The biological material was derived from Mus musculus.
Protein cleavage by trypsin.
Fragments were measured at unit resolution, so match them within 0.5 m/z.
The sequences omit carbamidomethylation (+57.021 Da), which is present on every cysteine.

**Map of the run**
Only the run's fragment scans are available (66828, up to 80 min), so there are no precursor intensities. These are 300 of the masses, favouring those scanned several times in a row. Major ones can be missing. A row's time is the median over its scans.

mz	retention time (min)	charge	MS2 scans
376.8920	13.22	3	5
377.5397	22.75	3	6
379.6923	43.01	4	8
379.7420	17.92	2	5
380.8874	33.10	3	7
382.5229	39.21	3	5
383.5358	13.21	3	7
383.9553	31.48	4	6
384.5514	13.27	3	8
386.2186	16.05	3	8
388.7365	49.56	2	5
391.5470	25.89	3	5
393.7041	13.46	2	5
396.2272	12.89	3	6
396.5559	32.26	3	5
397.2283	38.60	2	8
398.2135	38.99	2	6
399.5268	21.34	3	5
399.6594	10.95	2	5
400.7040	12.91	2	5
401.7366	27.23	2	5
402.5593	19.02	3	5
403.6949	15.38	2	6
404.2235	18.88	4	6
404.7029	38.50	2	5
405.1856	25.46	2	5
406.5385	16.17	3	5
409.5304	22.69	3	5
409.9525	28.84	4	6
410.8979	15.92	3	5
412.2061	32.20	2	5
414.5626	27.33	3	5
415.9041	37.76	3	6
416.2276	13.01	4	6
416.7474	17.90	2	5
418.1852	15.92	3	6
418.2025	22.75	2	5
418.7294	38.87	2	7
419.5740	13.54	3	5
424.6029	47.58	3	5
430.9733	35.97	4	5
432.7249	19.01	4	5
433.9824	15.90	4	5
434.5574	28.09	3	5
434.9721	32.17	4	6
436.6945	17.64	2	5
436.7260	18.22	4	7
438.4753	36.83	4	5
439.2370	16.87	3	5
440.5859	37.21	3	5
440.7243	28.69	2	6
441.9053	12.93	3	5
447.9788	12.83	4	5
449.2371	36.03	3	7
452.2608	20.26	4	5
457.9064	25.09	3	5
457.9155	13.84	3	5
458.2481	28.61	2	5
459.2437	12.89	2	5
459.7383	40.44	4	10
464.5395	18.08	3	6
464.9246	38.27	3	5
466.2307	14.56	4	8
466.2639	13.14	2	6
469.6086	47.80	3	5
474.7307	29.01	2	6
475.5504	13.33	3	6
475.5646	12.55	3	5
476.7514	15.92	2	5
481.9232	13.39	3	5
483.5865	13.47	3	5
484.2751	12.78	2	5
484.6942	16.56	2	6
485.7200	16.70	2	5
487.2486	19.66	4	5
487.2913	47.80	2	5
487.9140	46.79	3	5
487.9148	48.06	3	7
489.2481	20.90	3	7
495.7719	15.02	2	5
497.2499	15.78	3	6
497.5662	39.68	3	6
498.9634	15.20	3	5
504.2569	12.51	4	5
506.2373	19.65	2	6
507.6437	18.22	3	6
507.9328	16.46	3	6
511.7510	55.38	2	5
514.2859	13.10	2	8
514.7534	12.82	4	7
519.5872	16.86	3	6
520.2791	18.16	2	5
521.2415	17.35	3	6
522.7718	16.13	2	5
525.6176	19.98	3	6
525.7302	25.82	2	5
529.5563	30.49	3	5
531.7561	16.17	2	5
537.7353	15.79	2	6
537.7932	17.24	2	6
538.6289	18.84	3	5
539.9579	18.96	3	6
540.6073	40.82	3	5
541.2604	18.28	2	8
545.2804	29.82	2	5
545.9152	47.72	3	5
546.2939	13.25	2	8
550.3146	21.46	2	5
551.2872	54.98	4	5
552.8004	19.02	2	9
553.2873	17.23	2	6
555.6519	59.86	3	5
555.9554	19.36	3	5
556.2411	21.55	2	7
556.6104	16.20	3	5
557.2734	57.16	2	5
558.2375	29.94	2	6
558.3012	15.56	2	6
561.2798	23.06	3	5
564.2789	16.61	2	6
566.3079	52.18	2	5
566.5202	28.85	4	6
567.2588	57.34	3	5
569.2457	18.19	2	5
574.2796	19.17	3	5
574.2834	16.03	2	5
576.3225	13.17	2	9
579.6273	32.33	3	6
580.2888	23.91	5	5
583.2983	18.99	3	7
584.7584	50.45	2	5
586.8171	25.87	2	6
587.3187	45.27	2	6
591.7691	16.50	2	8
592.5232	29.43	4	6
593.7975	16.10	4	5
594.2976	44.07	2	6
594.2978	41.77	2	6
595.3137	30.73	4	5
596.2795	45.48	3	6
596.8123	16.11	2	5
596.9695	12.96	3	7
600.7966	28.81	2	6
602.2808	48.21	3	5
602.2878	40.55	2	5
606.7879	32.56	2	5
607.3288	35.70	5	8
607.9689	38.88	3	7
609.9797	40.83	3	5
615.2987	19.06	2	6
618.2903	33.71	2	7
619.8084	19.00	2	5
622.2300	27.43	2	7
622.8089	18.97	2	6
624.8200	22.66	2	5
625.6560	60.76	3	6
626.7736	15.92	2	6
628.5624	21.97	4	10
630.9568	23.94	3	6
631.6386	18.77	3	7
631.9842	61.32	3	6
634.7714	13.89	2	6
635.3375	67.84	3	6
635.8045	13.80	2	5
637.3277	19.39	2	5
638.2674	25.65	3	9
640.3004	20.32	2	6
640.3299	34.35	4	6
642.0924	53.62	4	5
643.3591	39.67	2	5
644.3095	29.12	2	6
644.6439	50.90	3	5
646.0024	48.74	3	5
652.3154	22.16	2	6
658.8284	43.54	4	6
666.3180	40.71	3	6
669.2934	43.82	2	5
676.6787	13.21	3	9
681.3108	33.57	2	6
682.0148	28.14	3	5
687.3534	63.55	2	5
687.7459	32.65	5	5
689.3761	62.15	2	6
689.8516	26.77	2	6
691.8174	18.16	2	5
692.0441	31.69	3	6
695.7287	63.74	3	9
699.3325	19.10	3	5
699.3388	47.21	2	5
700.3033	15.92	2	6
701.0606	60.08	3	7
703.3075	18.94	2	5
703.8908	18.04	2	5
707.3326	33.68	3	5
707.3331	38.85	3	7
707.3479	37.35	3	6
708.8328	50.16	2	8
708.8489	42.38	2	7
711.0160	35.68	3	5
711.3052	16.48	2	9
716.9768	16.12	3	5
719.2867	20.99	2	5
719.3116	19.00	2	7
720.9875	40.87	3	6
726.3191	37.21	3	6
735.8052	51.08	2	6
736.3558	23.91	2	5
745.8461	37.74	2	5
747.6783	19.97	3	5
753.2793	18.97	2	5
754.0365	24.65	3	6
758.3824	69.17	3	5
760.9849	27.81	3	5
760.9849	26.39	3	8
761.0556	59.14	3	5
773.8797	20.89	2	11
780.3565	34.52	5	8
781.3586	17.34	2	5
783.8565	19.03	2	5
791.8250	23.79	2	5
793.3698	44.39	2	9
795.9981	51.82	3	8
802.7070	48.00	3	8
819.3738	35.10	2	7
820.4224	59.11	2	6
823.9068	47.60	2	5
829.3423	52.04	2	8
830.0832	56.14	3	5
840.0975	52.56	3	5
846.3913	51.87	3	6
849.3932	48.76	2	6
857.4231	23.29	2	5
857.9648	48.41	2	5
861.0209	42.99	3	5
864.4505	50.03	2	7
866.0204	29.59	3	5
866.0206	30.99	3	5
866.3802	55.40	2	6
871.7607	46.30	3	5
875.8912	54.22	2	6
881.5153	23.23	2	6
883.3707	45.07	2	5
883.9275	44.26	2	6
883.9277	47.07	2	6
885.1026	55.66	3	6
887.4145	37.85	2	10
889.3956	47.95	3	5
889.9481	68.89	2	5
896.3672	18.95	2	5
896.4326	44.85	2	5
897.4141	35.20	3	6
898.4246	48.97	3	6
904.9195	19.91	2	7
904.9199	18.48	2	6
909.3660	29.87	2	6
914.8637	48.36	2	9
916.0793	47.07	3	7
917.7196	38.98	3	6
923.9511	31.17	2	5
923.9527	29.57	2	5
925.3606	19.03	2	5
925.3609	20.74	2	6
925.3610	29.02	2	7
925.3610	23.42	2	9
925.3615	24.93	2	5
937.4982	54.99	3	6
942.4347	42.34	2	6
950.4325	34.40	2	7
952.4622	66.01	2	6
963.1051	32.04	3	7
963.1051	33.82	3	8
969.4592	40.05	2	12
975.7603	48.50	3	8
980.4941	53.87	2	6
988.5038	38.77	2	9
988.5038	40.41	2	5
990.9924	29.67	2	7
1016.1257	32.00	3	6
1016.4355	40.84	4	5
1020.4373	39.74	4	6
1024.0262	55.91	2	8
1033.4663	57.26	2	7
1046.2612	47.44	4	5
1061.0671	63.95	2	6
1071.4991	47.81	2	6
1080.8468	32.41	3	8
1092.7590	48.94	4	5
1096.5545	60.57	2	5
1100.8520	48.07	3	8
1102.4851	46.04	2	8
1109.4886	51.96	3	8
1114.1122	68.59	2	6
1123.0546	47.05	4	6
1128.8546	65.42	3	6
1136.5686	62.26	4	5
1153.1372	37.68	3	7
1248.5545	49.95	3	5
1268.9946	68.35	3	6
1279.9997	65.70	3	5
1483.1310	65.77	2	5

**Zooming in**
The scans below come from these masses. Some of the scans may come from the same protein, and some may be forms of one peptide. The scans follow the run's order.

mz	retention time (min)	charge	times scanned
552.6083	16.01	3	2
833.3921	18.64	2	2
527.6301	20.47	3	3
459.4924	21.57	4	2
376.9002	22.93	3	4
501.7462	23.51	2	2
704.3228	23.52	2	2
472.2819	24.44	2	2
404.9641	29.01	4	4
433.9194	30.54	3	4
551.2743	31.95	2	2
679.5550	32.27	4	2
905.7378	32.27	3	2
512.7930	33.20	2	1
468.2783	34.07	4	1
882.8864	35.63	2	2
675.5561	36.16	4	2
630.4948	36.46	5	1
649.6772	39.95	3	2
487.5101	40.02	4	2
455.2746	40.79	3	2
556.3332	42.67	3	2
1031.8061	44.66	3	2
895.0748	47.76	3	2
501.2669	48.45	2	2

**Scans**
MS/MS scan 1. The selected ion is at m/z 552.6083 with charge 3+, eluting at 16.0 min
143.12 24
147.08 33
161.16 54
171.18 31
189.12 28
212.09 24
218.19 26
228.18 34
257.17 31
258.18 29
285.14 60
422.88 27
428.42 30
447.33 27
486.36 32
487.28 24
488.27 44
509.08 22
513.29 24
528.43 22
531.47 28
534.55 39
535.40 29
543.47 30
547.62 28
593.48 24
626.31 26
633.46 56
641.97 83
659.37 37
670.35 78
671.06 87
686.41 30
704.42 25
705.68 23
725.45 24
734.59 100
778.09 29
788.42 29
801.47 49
Peptide candidates:
1. TSGAGPNQQRPGETQK - confident, 99%
Source protein: E3 ubiquitin-protein ligase RNF25 (Rnf25, Q9QZR0)
Peaks accounted for: 147.08 = y1 | 659.37 = y6 | 593.48 = y10++ | 641.97 = y11++ | 428.42 = y11+++ | 670.35 = y12++ | 447.33 = y12+++ | 705.68 = y13++ | 734.59 = y14++ | 778.09 = y15++ | 189.12 = b2 | 547.62 = b11++ | 257.17 = y2-H2O | 725.45 = y14-H2O++ | 161.16 = a2 | 218.19 = a3

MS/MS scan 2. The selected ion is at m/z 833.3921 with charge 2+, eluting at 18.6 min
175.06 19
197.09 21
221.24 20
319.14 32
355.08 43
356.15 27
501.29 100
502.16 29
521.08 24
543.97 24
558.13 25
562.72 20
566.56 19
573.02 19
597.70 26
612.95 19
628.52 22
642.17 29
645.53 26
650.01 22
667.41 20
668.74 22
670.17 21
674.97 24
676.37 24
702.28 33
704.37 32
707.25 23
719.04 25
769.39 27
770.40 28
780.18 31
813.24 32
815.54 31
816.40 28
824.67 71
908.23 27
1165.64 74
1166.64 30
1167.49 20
Peptide candidates:
1. GRTADGSLQSASSEGSR - confident, 99%
Source protein: Fragile X messenger ribonucleoprotein 1 (Fmr1, P35922)
Peaks accounted for: 175.06 = y1 | 319.14 = y3 | 780.18 = y8 | 908.23 = y9 | 1165.64 = y12 | 501.29 = b5 | 558.13 = b6 | 667.41 = y14-H2O++ | 197.09 = b2-NH3 | 676.37 = y14++ or y7-NH3 | 824.67 = p-H2O++ | 502.16 = b5 iso1 | 1166.64 = y12 iso1

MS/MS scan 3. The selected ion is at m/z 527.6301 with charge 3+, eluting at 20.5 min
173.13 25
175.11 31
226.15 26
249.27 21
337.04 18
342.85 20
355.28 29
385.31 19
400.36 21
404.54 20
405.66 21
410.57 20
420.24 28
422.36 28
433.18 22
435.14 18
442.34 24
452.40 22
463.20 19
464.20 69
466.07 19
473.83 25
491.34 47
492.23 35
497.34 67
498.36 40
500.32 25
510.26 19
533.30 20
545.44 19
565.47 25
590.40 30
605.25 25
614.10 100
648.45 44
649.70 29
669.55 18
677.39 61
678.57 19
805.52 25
Peptide candidates:
1. KPEPPVKQSVATSGR - confident, 99%
Source protein: ATPase MORC2A (Morc2a, Q69ZX6)
Peaks accounted for: 175.11 = y1 | 420.24 = y4 | 491.34 = y5 | 590.40 = y6 | 677.39 = y7 | 805.52 = y8 | 565.47 = y11++ | 614.10 = y12++ | 226.15 = b2 | 355.28 = b3 | 452.40 = b4 | 648.45 = b6 | 669.55 = y13-H2O++

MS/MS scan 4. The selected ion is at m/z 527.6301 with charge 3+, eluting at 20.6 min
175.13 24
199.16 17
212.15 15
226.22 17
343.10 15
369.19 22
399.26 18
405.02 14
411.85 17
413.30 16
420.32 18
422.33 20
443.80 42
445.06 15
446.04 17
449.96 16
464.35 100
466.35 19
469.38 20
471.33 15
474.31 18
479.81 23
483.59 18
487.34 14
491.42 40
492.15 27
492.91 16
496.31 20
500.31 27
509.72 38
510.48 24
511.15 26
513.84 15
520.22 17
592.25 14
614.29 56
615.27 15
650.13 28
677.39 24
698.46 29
The same precursor as scan 3 and at about the same time. Shared peaks include that scan's b2, y1, y4, y5, y7 and y12++.
Peptide candidates:
1. KPEPPVKQSVATSGR - confident, 98%
Source protein: ATPase MORC2A (Morc2a, Q69ZX6)
Peaks accounted for: 175.13 = y1 | 420.32 = y4 | 491.42 = y5 | 677.39 = y7 | 614.29 = y12++ | 226.22 = b2 | 496.31 = b9++ | 474.31 = y5-NH3 | 443.80 = b8-H2O++

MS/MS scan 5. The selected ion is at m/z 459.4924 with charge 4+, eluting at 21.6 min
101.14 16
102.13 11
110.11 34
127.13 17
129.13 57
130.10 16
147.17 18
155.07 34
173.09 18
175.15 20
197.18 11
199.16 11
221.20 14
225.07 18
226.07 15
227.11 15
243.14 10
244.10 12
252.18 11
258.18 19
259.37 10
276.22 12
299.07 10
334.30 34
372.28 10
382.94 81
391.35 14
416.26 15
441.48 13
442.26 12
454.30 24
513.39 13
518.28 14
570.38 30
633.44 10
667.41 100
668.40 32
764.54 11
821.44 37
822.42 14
Peptide candidates: unassigned

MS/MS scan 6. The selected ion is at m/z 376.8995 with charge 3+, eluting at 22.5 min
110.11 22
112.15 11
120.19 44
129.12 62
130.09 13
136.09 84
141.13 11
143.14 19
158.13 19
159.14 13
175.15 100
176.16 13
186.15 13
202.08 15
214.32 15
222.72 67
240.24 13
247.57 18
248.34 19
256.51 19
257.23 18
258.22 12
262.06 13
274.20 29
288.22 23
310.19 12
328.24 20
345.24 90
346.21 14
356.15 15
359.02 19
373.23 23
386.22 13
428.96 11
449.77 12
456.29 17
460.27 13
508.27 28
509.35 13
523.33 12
Peptide candidates:
1. LRTGEKAVVR - confident, 99%
Source protein: GTP-binding protein 2 (Gtpbp2, Q3UJK4)
Peaks accounted for: 175.15 = y1 | 274.20 = y2 | 373.23 = y3 | 222.72 = y4++ | 508.27 = y9++ | 136.09 = b2++

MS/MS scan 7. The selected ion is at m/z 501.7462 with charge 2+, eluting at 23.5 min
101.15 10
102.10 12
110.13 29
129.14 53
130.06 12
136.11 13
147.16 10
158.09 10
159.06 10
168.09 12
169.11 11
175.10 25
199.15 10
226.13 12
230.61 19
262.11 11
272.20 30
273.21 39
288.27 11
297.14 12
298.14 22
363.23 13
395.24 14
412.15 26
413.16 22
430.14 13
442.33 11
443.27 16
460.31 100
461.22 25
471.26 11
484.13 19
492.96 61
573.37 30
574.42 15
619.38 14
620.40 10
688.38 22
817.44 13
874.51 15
Peptide candidates:
1. QGEDLPTSR - confident, 99%
Source protein: Complement C1q tumor necrosis factor-related protein 1 (C1qtnf1, Q9QXP7)
Peaks accounted for: 175.10 = y1 | 262.11 = y2 | 363.23 = y3 | 460.31 = y4 | 230.61 = y4++ | 573.37 = y5 | 688.38 = y6 | 817.44 = y7 | 874.51 = y8 | 430.14 = b4 | 443.27 = y4-NH3 | 168.09 = b2-H2O | 297.14 = b3-H2O | 298.14 = b3-NH3 | 412.15 = b4-H2O | 101.15 = a1 | 158.09 = a2 or y1-NH3 | 492.96 = p-H2O++ | 461.22 = y4 iso1 | 574.42 = y5 iso1

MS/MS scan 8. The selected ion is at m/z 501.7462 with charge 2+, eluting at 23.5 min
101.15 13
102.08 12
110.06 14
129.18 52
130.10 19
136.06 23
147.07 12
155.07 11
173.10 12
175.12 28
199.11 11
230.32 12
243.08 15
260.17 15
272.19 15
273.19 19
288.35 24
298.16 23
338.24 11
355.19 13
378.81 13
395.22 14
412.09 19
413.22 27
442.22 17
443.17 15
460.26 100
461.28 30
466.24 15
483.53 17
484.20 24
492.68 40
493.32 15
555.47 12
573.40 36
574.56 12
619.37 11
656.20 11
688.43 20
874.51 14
The same precursor as scan 7 and at about the same time. The peaks in common include scan 7's y1, y4, y5, y6 and y8.
Peptide candidates:
1. QGEDLPTSR - confident, 99%
Source protein: Complement C1q tumor necrosis factor-related protein 1 (C1qtnf1, Q9QXP7)
Peaks accounted for: 175.12 = y1 | 460.26 = y4 | 573.40 = y5 | 688.43 = y6 | 874.51 = y8 | 298.16 = b3-NH3 | 413.22 = b4-NH3 | 101.15 = a1 | 492.68 = p-H2O++ | 461.28 = y4 iso1 | 574.56 = y5 iso1

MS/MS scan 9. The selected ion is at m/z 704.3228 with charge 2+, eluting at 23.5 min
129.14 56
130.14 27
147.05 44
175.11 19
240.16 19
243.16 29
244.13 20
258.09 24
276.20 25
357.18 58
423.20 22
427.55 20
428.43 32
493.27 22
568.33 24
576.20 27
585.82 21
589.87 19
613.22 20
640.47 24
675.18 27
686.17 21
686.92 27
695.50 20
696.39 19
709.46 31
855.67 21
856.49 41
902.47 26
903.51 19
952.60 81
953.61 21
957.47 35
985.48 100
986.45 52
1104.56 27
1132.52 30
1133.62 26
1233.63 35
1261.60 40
Peptide candidates: none found

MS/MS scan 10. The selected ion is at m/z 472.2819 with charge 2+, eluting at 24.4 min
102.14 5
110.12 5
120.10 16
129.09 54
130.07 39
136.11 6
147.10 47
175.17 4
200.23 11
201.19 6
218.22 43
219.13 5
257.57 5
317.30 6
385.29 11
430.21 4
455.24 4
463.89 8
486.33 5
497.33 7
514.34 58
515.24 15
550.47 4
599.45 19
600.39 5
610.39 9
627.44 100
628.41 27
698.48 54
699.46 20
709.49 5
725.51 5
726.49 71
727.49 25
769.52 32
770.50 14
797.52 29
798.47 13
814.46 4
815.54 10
Peptide candidates:
1. RVEELVAK - fairly confident, 85%
Source protein: Arginine and glutamate-rich protein 1 (Arglu1, Q3UL36)
Peaks accounted for: 147.10 = y1 | 218.22 = y2 | 317.30 = y3 | 385.29 = b3 | 514.34 = b4 | 627.44 = b5 | 726.49 = b6 | 797.52 = b7 | 200.23 = y2-H2O | 497.33 = b4-NH3 | 610.39 = b5-NH3 | 709.49 = b6-NH3 | 486.33 = a4 | 599.45 = a5 | 129.09 = a1 or y1-H2O | 515.24 = b4 iso1 | 628.41 = b5 iso1 | 727.49 = b6 iso1 | 798.47 = b7 iso1

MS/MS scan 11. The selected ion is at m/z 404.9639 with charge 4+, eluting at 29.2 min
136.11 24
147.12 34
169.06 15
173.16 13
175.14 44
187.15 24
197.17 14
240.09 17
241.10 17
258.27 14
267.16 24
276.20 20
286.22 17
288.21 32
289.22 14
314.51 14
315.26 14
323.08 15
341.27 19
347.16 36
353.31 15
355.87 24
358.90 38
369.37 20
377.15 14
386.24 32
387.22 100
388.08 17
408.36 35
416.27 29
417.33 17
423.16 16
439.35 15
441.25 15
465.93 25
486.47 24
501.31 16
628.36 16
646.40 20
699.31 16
Peptide candidates: no reliable match

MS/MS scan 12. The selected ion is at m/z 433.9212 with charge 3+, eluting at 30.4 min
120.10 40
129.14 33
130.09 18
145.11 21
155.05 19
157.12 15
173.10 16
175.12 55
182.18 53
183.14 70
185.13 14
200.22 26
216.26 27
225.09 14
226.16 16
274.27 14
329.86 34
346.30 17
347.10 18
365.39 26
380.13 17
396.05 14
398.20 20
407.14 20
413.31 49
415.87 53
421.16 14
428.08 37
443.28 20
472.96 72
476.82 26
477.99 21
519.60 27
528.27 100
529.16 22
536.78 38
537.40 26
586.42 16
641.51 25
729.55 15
Peptide candidates:
1. QVQNTAITLRR - confident, 99%
Source protein: ATPase MORC2A (Morc2a, Q69ZX6) (or a close relative)
Peaks accounted for: 175.12 = y1 | 329.86 = y5++ | 729.55 = y6 | 365.39 = y6++ | 415.87 = y7++ | 472.96 = y8++ | 536.78 = y9++ | 586.42 = y10++ | 157.12 = y1-H2O | 200.22 = a2 | 428.08 = p-H2O+++

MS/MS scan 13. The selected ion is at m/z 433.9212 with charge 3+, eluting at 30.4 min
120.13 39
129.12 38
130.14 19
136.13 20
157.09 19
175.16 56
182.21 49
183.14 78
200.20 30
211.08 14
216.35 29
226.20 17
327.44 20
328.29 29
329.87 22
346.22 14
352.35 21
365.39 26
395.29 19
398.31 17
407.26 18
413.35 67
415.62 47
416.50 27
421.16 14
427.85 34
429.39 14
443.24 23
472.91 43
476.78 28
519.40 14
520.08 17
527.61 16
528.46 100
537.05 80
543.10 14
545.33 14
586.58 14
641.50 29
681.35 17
Same precursor as scan 12 and at about the same time. Shared peaks include scan 12's y1, y5++, y6++, y7++, y8++, y9++ and y10++.
Peptide candidates:
1. QVQNTAITLRR - confident, 99%
Source protein: ATPase MORC2A (Morc2a, Q69ZX6) (or a close relative)
Peaks accounted for: 175.16 = y1 | 545.33 = y4 | 329.87 = y5++ | 365.39 = y6++ | 415.62 = y7++ | 472.91 = y8++ | 537.05 = y9++ | 586.58 = y10++ | 157.09 = y1-H2O | 211.08 = b2-NH3 | 200.20 = a2 | 328.29 = a3 | 427.85 = p-H2O+++

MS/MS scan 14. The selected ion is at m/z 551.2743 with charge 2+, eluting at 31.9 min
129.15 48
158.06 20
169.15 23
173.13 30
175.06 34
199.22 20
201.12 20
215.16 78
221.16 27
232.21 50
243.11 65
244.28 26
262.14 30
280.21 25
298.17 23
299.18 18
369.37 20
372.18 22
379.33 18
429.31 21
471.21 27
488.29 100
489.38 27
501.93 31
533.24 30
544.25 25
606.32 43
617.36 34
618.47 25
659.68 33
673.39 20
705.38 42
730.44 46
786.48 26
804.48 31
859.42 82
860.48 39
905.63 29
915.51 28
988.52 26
Peptide candidates:
1. LEELEPESR - confident, 99%
Source protein: Large ribosomal subunit protein mL54 (Mrpl54, Q9CPW3)
Peaks accounted for: 175.06 = y1 | 262.14 = y2 | 488.29 = y4 | 617.36 = y5 | 730.44 = y6 | 859.42 = y7 | 988.52 = y8 | 243.11 = b2 | 372.18 = b3 | 158.06 = y1-NH3 | 471.21 = y4-NH3 | 215.16 = a2 | 489.38 = y4 iso1 | 860.48 = y7 iso1

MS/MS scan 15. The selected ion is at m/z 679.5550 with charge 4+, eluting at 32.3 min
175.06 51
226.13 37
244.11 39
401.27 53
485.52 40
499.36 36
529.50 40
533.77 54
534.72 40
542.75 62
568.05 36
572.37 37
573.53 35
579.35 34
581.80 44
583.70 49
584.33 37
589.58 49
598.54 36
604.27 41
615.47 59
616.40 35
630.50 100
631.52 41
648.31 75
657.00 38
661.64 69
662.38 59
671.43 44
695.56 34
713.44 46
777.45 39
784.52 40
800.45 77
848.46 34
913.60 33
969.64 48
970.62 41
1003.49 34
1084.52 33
Peptide candidates:
1. EKDSPHM[Oxidation]QDPNQADEEAM[Oxidation]TQIIR - fairly confident, 90%
Source protein: Nuclear transcription factor Y subunit alpha (Nfya, P23708)
Peaks accounted for: 175.06 = y1 | 401.27 = y3 | 529.50 = y4 | 630.50 = y5 | 777.45 = y6 | 848.46 = y7 | 485.52 = b8++ | 1084.52 = b9 | 542.75 = b9++ | 648.31 = b11++ | 969.64 = b8 or b17++ | 631.52 = y5 iso1

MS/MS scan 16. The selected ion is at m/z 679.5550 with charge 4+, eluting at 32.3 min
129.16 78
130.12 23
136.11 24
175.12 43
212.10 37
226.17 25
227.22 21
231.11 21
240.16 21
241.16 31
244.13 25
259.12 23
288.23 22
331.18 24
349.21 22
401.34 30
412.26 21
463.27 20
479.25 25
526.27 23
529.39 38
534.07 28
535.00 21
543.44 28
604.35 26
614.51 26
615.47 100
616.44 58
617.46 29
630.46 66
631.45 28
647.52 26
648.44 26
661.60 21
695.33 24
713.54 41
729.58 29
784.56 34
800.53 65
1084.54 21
The same precursor as scan 15 and at about the same time. The peaks in common include that scan's b9, b11++, y1, y3, y4 and y5.
Peptide candidates:
1. EKDSPHM[Oxidation]QDPNQADEEAM[Oxidation]TQIIR - fairly confident, 90%
Source protein: Nuclear transcription factor Y subunit alpha (Nfya, P23708)
Peaks accounted for: 175.12 = y1 | 288.23 = y2 | 401.34 = y3 | 529.39 = y4 | 630.46 = y5 | 1084.54 = b9 | 648.44 = b11++ | 240.16 = b2-H2O | 241.16 = b2-NH3 | 631.45 = y5 iso1

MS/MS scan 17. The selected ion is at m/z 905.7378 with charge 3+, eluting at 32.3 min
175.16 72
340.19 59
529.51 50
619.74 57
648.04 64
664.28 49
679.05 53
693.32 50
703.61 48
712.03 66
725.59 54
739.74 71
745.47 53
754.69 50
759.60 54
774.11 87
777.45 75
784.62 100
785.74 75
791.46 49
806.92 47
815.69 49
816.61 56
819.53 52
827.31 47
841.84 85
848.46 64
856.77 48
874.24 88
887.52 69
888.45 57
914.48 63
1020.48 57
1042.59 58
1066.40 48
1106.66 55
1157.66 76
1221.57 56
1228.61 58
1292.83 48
The same neutral mass as scan 15, at another charge and at about the same time. The peaks in common include scan 15's y1, y4, y6 and y7.
Peptide candidates:
1. EKDSPHM[Oxidation]QDPNQADEEAM[Oxidation]TQIIR - confident, 99%
Source protein: Nuclear transcription factor Y subunit alpha (Nfya, P23708)
Peaks accounted for: 175.16 = y1 | 529.51 = y4 | 777.45 = y6 | 848.46 = y7 | 1106.66 = y9 | 1221.57 = y10 | 816.61 = y14++ | 874.24 = y15++

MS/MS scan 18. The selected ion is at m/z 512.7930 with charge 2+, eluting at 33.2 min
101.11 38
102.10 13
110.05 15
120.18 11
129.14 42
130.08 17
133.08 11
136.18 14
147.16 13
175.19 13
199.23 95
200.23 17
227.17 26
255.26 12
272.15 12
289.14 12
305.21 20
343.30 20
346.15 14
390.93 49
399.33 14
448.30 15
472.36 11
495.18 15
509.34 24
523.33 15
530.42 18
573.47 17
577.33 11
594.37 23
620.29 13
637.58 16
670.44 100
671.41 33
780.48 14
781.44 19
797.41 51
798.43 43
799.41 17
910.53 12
Peptide candidates:
1. LLQPTEAPR - confident, 99%
Source protein: ATPase MORC2A (Morc2a, Q69ZX6)
Peaks accounted for: 175.19 = y1 | 272.15 = y2 | 343.30 = y3 | 472.36 = y4 | 573.47 = y5 | 670.44 = y6 | 798.43 = y7 | 227.17 = b2 | 255.26 = y2-NH3 | 780.48 = y7-H2O | 781.44 = y7-NH3 | 390.93 = y7-H2O++ | 199.23 = a2 | 671.41 = y6 iso1 | 799.41 = y7 iso1

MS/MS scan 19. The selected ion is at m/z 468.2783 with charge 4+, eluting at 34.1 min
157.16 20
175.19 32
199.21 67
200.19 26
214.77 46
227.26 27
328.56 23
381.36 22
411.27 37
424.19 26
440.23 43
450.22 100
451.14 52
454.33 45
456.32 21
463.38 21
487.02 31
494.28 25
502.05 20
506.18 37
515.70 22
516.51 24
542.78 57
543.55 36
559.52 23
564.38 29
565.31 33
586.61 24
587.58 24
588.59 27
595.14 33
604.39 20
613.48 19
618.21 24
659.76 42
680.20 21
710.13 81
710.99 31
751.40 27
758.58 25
Peptide candidates:
1. LLQPTEAPRKPANPPIK - fairly confident, 85%
Source protein: ATPase MORC2A (Morc2a, Q69ZX6)
Peaks accounted for: 454.33 = y4 | 595.14 = y11++ | 659.76 = y12++ | 440.23 = y12+++ | 710.13 = y13++ | 758.58 = y14++ | 506.18 = y14+++ | 227.26 = b2 | 411.27 = b11+++ | 199.21 = a2 | 586.61 = y16+++ or y11-NH3++

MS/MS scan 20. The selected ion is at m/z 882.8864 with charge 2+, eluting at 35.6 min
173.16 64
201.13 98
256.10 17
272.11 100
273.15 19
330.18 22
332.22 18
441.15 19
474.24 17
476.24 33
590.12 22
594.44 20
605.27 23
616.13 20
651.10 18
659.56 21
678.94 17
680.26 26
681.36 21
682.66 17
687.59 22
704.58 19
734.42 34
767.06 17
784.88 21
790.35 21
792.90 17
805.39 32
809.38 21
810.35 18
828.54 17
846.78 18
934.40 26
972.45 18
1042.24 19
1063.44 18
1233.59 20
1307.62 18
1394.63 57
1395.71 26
Peptide candidates:
1. SLAVSDEEEAEEEAEK - confident, 99%
Source protein: ATPase MORC2A (Morc2a, Q69ZX6)
Peaks accounted for: 476.24 = y4 | 605.27 = y5 | 734.42 = y6 | 805.39 = y7 | 934.40 = y8 | 1063.44 = y9 | 1307.62 = y11 | 1394.63 = y12 | 201.13 = b2 | 272.11 = b3 | 330.18 = y3-NH3 | 173.16 = a2 | 1395.71 = y12 iso1

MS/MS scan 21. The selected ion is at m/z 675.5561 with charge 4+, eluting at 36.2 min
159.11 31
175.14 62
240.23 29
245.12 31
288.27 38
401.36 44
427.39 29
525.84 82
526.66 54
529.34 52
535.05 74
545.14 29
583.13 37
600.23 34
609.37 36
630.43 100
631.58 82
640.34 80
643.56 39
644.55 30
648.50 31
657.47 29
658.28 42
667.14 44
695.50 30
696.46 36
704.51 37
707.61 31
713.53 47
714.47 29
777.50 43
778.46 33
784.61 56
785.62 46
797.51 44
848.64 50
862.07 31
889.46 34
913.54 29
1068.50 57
Relative to scan 15, the neutral mass is about 16.00 Da lighter. Shared peaks include that scan's y1, y3, y4, y5, y6 and y7. Moved by the same mass, divided by the ion's charge: scan 15's b9 to 1068.50, b9++ to 535.05, b11++ to 640.34.
Peptide candidates:
1. EKDSPHMQDPNQADEEAM[Oxidation]TQIIR - confident, 99%
Source protein: Nuclear transcription factor Y subunit alpha (Nfya, P23708)
Peaks accounted for: 175.14 = y1 | 288.27 = y2 | 401.36 = y3 | 529.34 = y4 | 630.43 = y5 | 777.50 = y6 | 848.64 = y7 | 1068.50 = b9 | 535.05 = b9++ | 640.34 = b11++ | 427.39 = b11+++ | 704.51 = b12++ | 797.51 = b14++ | 862.07 = b15++ | 240.23 = b2-H2O | 695.50 = b12-H2O++

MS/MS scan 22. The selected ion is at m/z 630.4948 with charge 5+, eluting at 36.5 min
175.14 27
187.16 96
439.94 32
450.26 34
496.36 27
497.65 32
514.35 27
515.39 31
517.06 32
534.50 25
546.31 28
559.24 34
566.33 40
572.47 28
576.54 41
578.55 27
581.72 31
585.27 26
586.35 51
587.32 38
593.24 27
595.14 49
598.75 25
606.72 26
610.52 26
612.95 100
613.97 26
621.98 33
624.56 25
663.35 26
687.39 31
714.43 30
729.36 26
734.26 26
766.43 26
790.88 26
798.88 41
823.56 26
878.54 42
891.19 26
Peptide candidates: no confident match

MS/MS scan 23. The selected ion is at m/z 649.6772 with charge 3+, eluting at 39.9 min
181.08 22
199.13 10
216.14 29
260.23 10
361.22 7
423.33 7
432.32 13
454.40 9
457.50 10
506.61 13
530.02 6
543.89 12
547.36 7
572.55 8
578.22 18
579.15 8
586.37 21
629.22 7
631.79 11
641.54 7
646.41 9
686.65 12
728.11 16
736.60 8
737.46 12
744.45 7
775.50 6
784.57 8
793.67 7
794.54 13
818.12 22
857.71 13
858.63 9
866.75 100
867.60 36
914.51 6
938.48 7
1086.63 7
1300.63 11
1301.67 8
Peptide candidates:
1. SQPSLRPKDYEVDATLK - confident, 99%
Source protein: Collagen alpha-2(I) chain (Col1a2, Q01149)
Peaks accounted for: 260.23 = y2 | 361.22 = y3 | 181.08 = y3++ | 432.32 = y4 | 547.36 = y5 | 646.41 = y6 | 775.50 = y7 | 938.48 = y8 | 818.12 = y14++ | 866.75 = y15++ | 216.14 = b2 | 857.71 = y15-H2O++ | 199.13 = b2-NH3 | 641.54 = a6 | 578.22 = y15+++ or b10-H2O++

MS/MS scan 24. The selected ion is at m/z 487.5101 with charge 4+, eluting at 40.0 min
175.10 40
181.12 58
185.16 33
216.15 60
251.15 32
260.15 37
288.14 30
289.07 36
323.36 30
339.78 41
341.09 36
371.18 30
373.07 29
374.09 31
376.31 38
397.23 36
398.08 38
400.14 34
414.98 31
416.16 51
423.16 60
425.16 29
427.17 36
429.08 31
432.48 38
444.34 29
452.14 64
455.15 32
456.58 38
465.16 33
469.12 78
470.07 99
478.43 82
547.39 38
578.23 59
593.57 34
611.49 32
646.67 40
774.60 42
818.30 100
The same neutral mass as scan 23, in a different charge state and at about the same time. The peaks in common include that scan's b2, y2, y4, y5, y6 and y14++.
Peptide candidates:
1. SQPSLRPKDYEVDATLK - confident, 99%
Source protein: Collagen alpha-2(I) chain (Col1a2, Q01149)
Peaks accounted for: 260.15 = y2 | 432.48 = y4 | 547.39 = y5 | 646.67 = y6 | 470.07 = y8++ | 427.17 = y11+++ | 774.60 = y13++ | 818.30 = y14++ | 216.15 = b2 | 400.14 = b4

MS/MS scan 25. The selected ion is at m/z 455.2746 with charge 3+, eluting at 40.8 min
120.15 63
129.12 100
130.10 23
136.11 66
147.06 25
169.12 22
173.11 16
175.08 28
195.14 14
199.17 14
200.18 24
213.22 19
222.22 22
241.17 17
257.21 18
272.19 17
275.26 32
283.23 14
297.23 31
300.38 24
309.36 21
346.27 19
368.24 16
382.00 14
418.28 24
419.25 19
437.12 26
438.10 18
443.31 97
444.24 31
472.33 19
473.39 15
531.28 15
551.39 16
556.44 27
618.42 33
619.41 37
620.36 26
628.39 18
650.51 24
Peptide candidates:
1. QKQLFYLPAKK - confident, 99%
Source protein: Mortality factor 4-like protein 1 (Morf4l1, P60762)
Peaks accounted for: 147.06 = y1 | 275.26 = y2 | 346.27 = y3 | 443.31 = y4 | 222.22 = y4++ | 556.44 = y5 | 618.42 = y10++ | 257.21 = b2 | 368.24 = b3-NH3 | 129.12 = y1-H2O or b2++ | 120.15 = Imm-F | 136.11 = Imm-Y | 444.24 = y4 iso1

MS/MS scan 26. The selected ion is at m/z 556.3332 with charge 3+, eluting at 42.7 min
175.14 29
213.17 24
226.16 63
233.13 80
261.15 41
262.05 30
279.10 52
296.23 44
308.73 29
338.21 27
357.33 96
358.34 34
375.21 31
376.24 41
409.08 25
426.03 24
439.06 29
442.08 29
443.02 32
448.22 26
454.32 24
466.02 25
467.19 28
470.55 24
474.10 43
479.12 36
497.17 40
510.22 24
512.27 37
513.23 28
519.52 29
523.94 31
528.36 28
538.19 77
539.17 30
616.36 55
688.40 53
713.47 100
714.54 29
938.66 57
Peptide candidates:
1. KTSVISLPKPPTTAAR - fairly confident, 90%
Source protein: ATPase MORC2A (Morc2a, Q69ZX6)
Peaks accounted for: 175.14 = y1 | 713.47 = y7 | 357.33 = y7++ | 938.66 = y9 | 213.17 = b2-NH3 | 308.73 = b6++ or y6++ | 616.36 = y6 or b6 | 714.54 = y7 iso1

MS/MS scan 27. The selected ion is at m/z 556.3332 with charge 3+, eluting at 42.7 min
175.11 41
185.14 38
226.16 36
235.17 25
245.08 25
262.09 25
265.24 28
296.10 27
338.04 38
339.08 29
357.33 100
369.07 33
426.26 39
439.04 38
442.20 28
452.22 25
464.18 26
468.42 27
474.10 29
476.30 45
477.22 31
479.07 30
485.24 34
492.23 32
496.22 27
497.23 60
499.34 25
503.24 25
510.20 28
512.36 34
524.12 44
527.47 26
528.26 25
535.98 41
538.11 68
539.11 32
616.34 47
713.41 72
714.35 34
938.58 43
Same precursor as scan 26 and at about the same time. The peaks in common include scan 26's y1, y7, y7++ and y9.
Peptide candidates:
1. KTSVISLPKPPTTAAR - fairly confident, 90%
Source protein: ATPase MORC2A (Morc2a, Q69ZX6)
Peaks accounted for: 175.11 = y1 | 713.41 = y7 | 357.33 = y7++ | 938.58 = y9 | 265.24 = b5++ | 616.34 = y6 or b6 | 714.35 = y7 iso1

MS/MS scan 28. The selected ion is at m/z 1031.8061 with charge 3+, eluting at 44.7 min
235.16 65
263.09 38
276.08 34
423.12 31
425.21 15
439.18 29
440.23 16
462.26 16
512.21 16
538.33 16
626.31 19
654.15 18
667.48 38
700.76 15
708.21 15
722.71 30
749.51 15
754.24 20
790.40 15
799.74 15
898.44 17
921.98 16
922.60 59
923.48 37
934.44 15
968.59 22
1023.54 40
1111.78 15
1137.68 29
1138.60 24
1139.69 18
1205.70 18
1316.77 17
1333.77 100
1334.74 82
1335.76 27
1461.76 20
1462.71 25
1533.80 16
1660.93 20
Peptide candidates:
1. VYCDFSTGETCIQAQPVNTPAKNSYSR - confident, 99%
Source protein: Collagen alpha-2(I) chain (Col1a2, Q01149)
Peaks accounted for: 425.21 = y3 | 512.21 = y4 | 626.31 = y5 | 922.60 = y8 | 1023.54 = y9 | 1137.68 = y10 | 1333.77 = y12 | 667.48 = y12++ | 1461.76 = y13 | 1660.93 = y15 | 263.09 = b2 | 423.12 = b3 | 538.33 = b4 | 1316.77 = y12-NH3 | 235.16 = a2 | 754.24 = y6 or b6-H2O | 923.48 = y8 iso1 | 1138.60 = y10 iso1 | 1334.74 = y12 iso1

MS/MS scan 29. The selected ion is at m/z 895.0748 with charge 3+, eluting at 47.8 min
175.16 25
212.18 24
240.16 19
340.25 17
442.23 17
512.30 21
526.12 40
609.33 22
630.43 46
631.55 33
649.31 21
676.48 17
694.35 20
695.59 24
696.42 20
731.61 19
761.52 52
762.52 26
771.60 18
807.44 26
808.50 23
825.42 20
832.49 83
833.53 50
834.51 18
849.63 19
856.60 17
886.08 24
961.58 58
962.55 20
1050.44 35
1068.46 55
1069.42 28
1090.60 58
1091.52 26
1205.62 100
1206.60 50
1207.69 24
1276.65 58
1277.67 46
Compared with scan 21, this peptide measures about 15.99 Da lighter. The peaks in common include scan 21's b9, y1 and y5. Shifted by that mass: that scan's y6 to 761.52, y7 to 832.49.
Peptide candidates:
1. EKDSPHMQDPNQADEEAMTQIIR - confident, 99%
Source protein: Nuclear transcription factor Y subunit alpha (Nfya, P23708)
Peaks accounted for: 175.16 = y1 | 630.43 = y5 | 761.52 = y6 | 832.49 = y7 | 961.58 = y8 | 1090.60 = y9 | 1205.62 = y10 | 1276.65 = y11 | 694.35 = b6 | 825.42 = b7 | 1068.46 = b9 | 512.30 = y4-NH3 | 240.16 = b2-H2O | 442.23 = b4-H2O | 807.44 = b7-H2O | 1050.44 = b9-H2O | 695.59 = b12-H2O++ | 762.52 = y6 iso1 | 833.53 = y7 iso1 | 962.55 = y8 iso1 | 1069.42 = b9 iso1 | 1091.52 = y9 iso1 | 1206.60 = y10 iso1

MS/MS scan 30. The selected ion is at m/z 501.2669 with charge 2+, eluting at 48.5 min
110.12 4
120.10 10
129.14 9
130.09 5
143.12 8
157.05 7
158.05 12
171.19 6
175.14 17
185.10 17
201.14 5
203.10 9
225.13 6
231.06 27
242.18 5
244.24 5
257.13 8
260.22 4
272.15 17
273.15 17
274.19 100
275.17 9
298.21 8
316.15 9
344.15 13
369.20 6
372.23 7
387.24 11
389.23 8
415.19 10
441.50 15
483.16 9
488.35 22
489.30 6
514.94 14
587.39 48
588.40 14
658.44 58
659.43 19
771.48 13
Peptide candidates:
1. ETLEPVSAR - fairly confident, 90%
Source protein: Retrotransposon-like protein 1 (Rtl1, Q7M732)
Peaks accounted for: 175.14 = y1 | 658.44 = y6 | 771.48 = y7 | 231.06 = b2 | 344.15 = b3 | 157.05 = y1-H2O | 158.05 = y1-NH3 | 415.19 = y4-NH3 | 203.10 = a2 | 316.15 = a3 or y3-NH3 | 659.43 = y6 iso1

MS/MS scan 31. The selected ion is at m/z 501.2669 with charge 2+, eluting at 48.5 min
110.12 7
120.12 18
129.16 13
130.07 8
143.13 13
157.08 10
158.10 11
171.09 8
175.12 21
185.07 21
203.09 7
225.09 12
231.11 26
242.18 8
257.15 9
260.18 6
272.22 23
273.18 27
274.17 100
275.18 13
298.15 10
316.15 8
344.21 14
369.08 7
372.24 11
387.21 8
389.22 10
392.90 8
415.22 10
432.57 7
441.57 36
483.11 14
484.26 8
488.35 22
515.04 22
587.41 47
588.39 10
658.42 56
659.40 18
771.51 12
Same precursor as scan 30 and at about the same time. Shared peaks include scan 30's b2, b3, y1, y6 and y7.
Peptide candidates:
1. ETLEPVSAR - confident, 98%
Source protein: Retrotransposon-like protein 1 (Rtl1, Q7M732)
Peaks accounted for: 175.12 = y1 | 658.42 = y6 | 771.51 = y7 | 231.11 = b2 | 344.21 = b3 | 157.08 = y1-H2O | 158.10 = y1-NH3 | 415.22 = y4-NH3 | 203.09 = a2 | 659.40 = y6 iso1

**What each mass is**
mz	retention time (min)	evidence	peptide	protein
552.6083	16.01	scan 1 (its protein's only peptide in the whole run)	TSGAGPNQQRPGETQK	Rnf25 (rests on one peptide)
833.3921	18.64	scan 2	GRTADGSLQSASSEGSR	Fmr1
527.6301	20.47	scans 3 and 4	KPEPPVKQSVATSGR	Morc2a
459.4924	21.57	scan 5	unassigned	-
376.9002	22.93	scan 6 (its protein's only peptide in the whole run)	LRTGEKAVVR	Gtpbp2 (rests on one peptide)
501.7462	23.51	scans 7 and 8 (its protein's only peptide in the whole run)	QGEDLPTSR	C1qtnf1 (rests on one peptide)
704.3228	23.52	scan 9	unassigned	-
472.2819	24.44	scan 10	RVEELVAK	Arglu1
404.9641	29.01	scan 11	unassigned	-
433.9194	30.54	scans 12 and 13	QVQNTAITLRR	Morc2a (or a close relative)
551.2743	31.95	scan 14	LEELEPESR	Mrpl54
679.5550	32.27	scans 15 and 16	EKDSPHM[Oxidation]QDPNQADEEAM[Oxidation]TQIIR	Nfya
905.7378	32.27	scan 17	EKDSPHM[Oxidation]QDPNQADEEAM[Oxidation]TQIIR	Nfya
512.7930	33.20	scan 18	LLQPTEAPR	Morc2a
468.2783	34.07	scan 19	LLQPTEAPRKPANPPIK	Morc2a
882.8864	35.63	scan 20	SLAVSDEEEAEEEAEK	Morc2a
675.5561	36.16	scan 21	EKDSPHMQDPNQADEEAM[Oxidation]TQIIR	Nfya
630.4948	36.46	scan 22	unassigned	-
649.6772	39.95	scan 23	SQPSLRPKDYEVDATLK	Col1a2
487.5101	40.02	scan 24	SQPSLRPKDYEVDATLK	Col1a2
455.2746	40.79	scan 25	QKQLFYLPAKK	Morf4l1
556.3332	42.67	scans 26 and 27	KTSVISLPKPPTTAAR	Morc2a
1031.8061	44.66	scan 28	VYCDFSTGETCIQAQPVNTPAKNSYSR	Col1a2
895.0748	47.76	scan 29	EKDSPHMQDPNQADEEAMTQIIR	Nfya
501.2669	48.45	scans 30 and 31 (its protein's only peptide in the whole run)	ETLEPVSAR	Rtl1 (rests on one peptide)

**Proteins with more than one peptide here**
- Scans 3, 4, 12, 13, 18, 19, 20, 26 and 27: 6 peptides of ATPase MORC2A (Morc2a, Q69ZX6). These scans cover residues 334-344, 642-657, 665-681, 720-734 and 737-752 of its 1030 residues. 1 of the peptides could also come from a close relative.
- Scans 23, 24 and 28: 2 peptides of Collagen alpha-2(I) chain (Col1a2, Q01149). These scans cover residues 1130-1146 and 1199-1225 of its 1372 residues.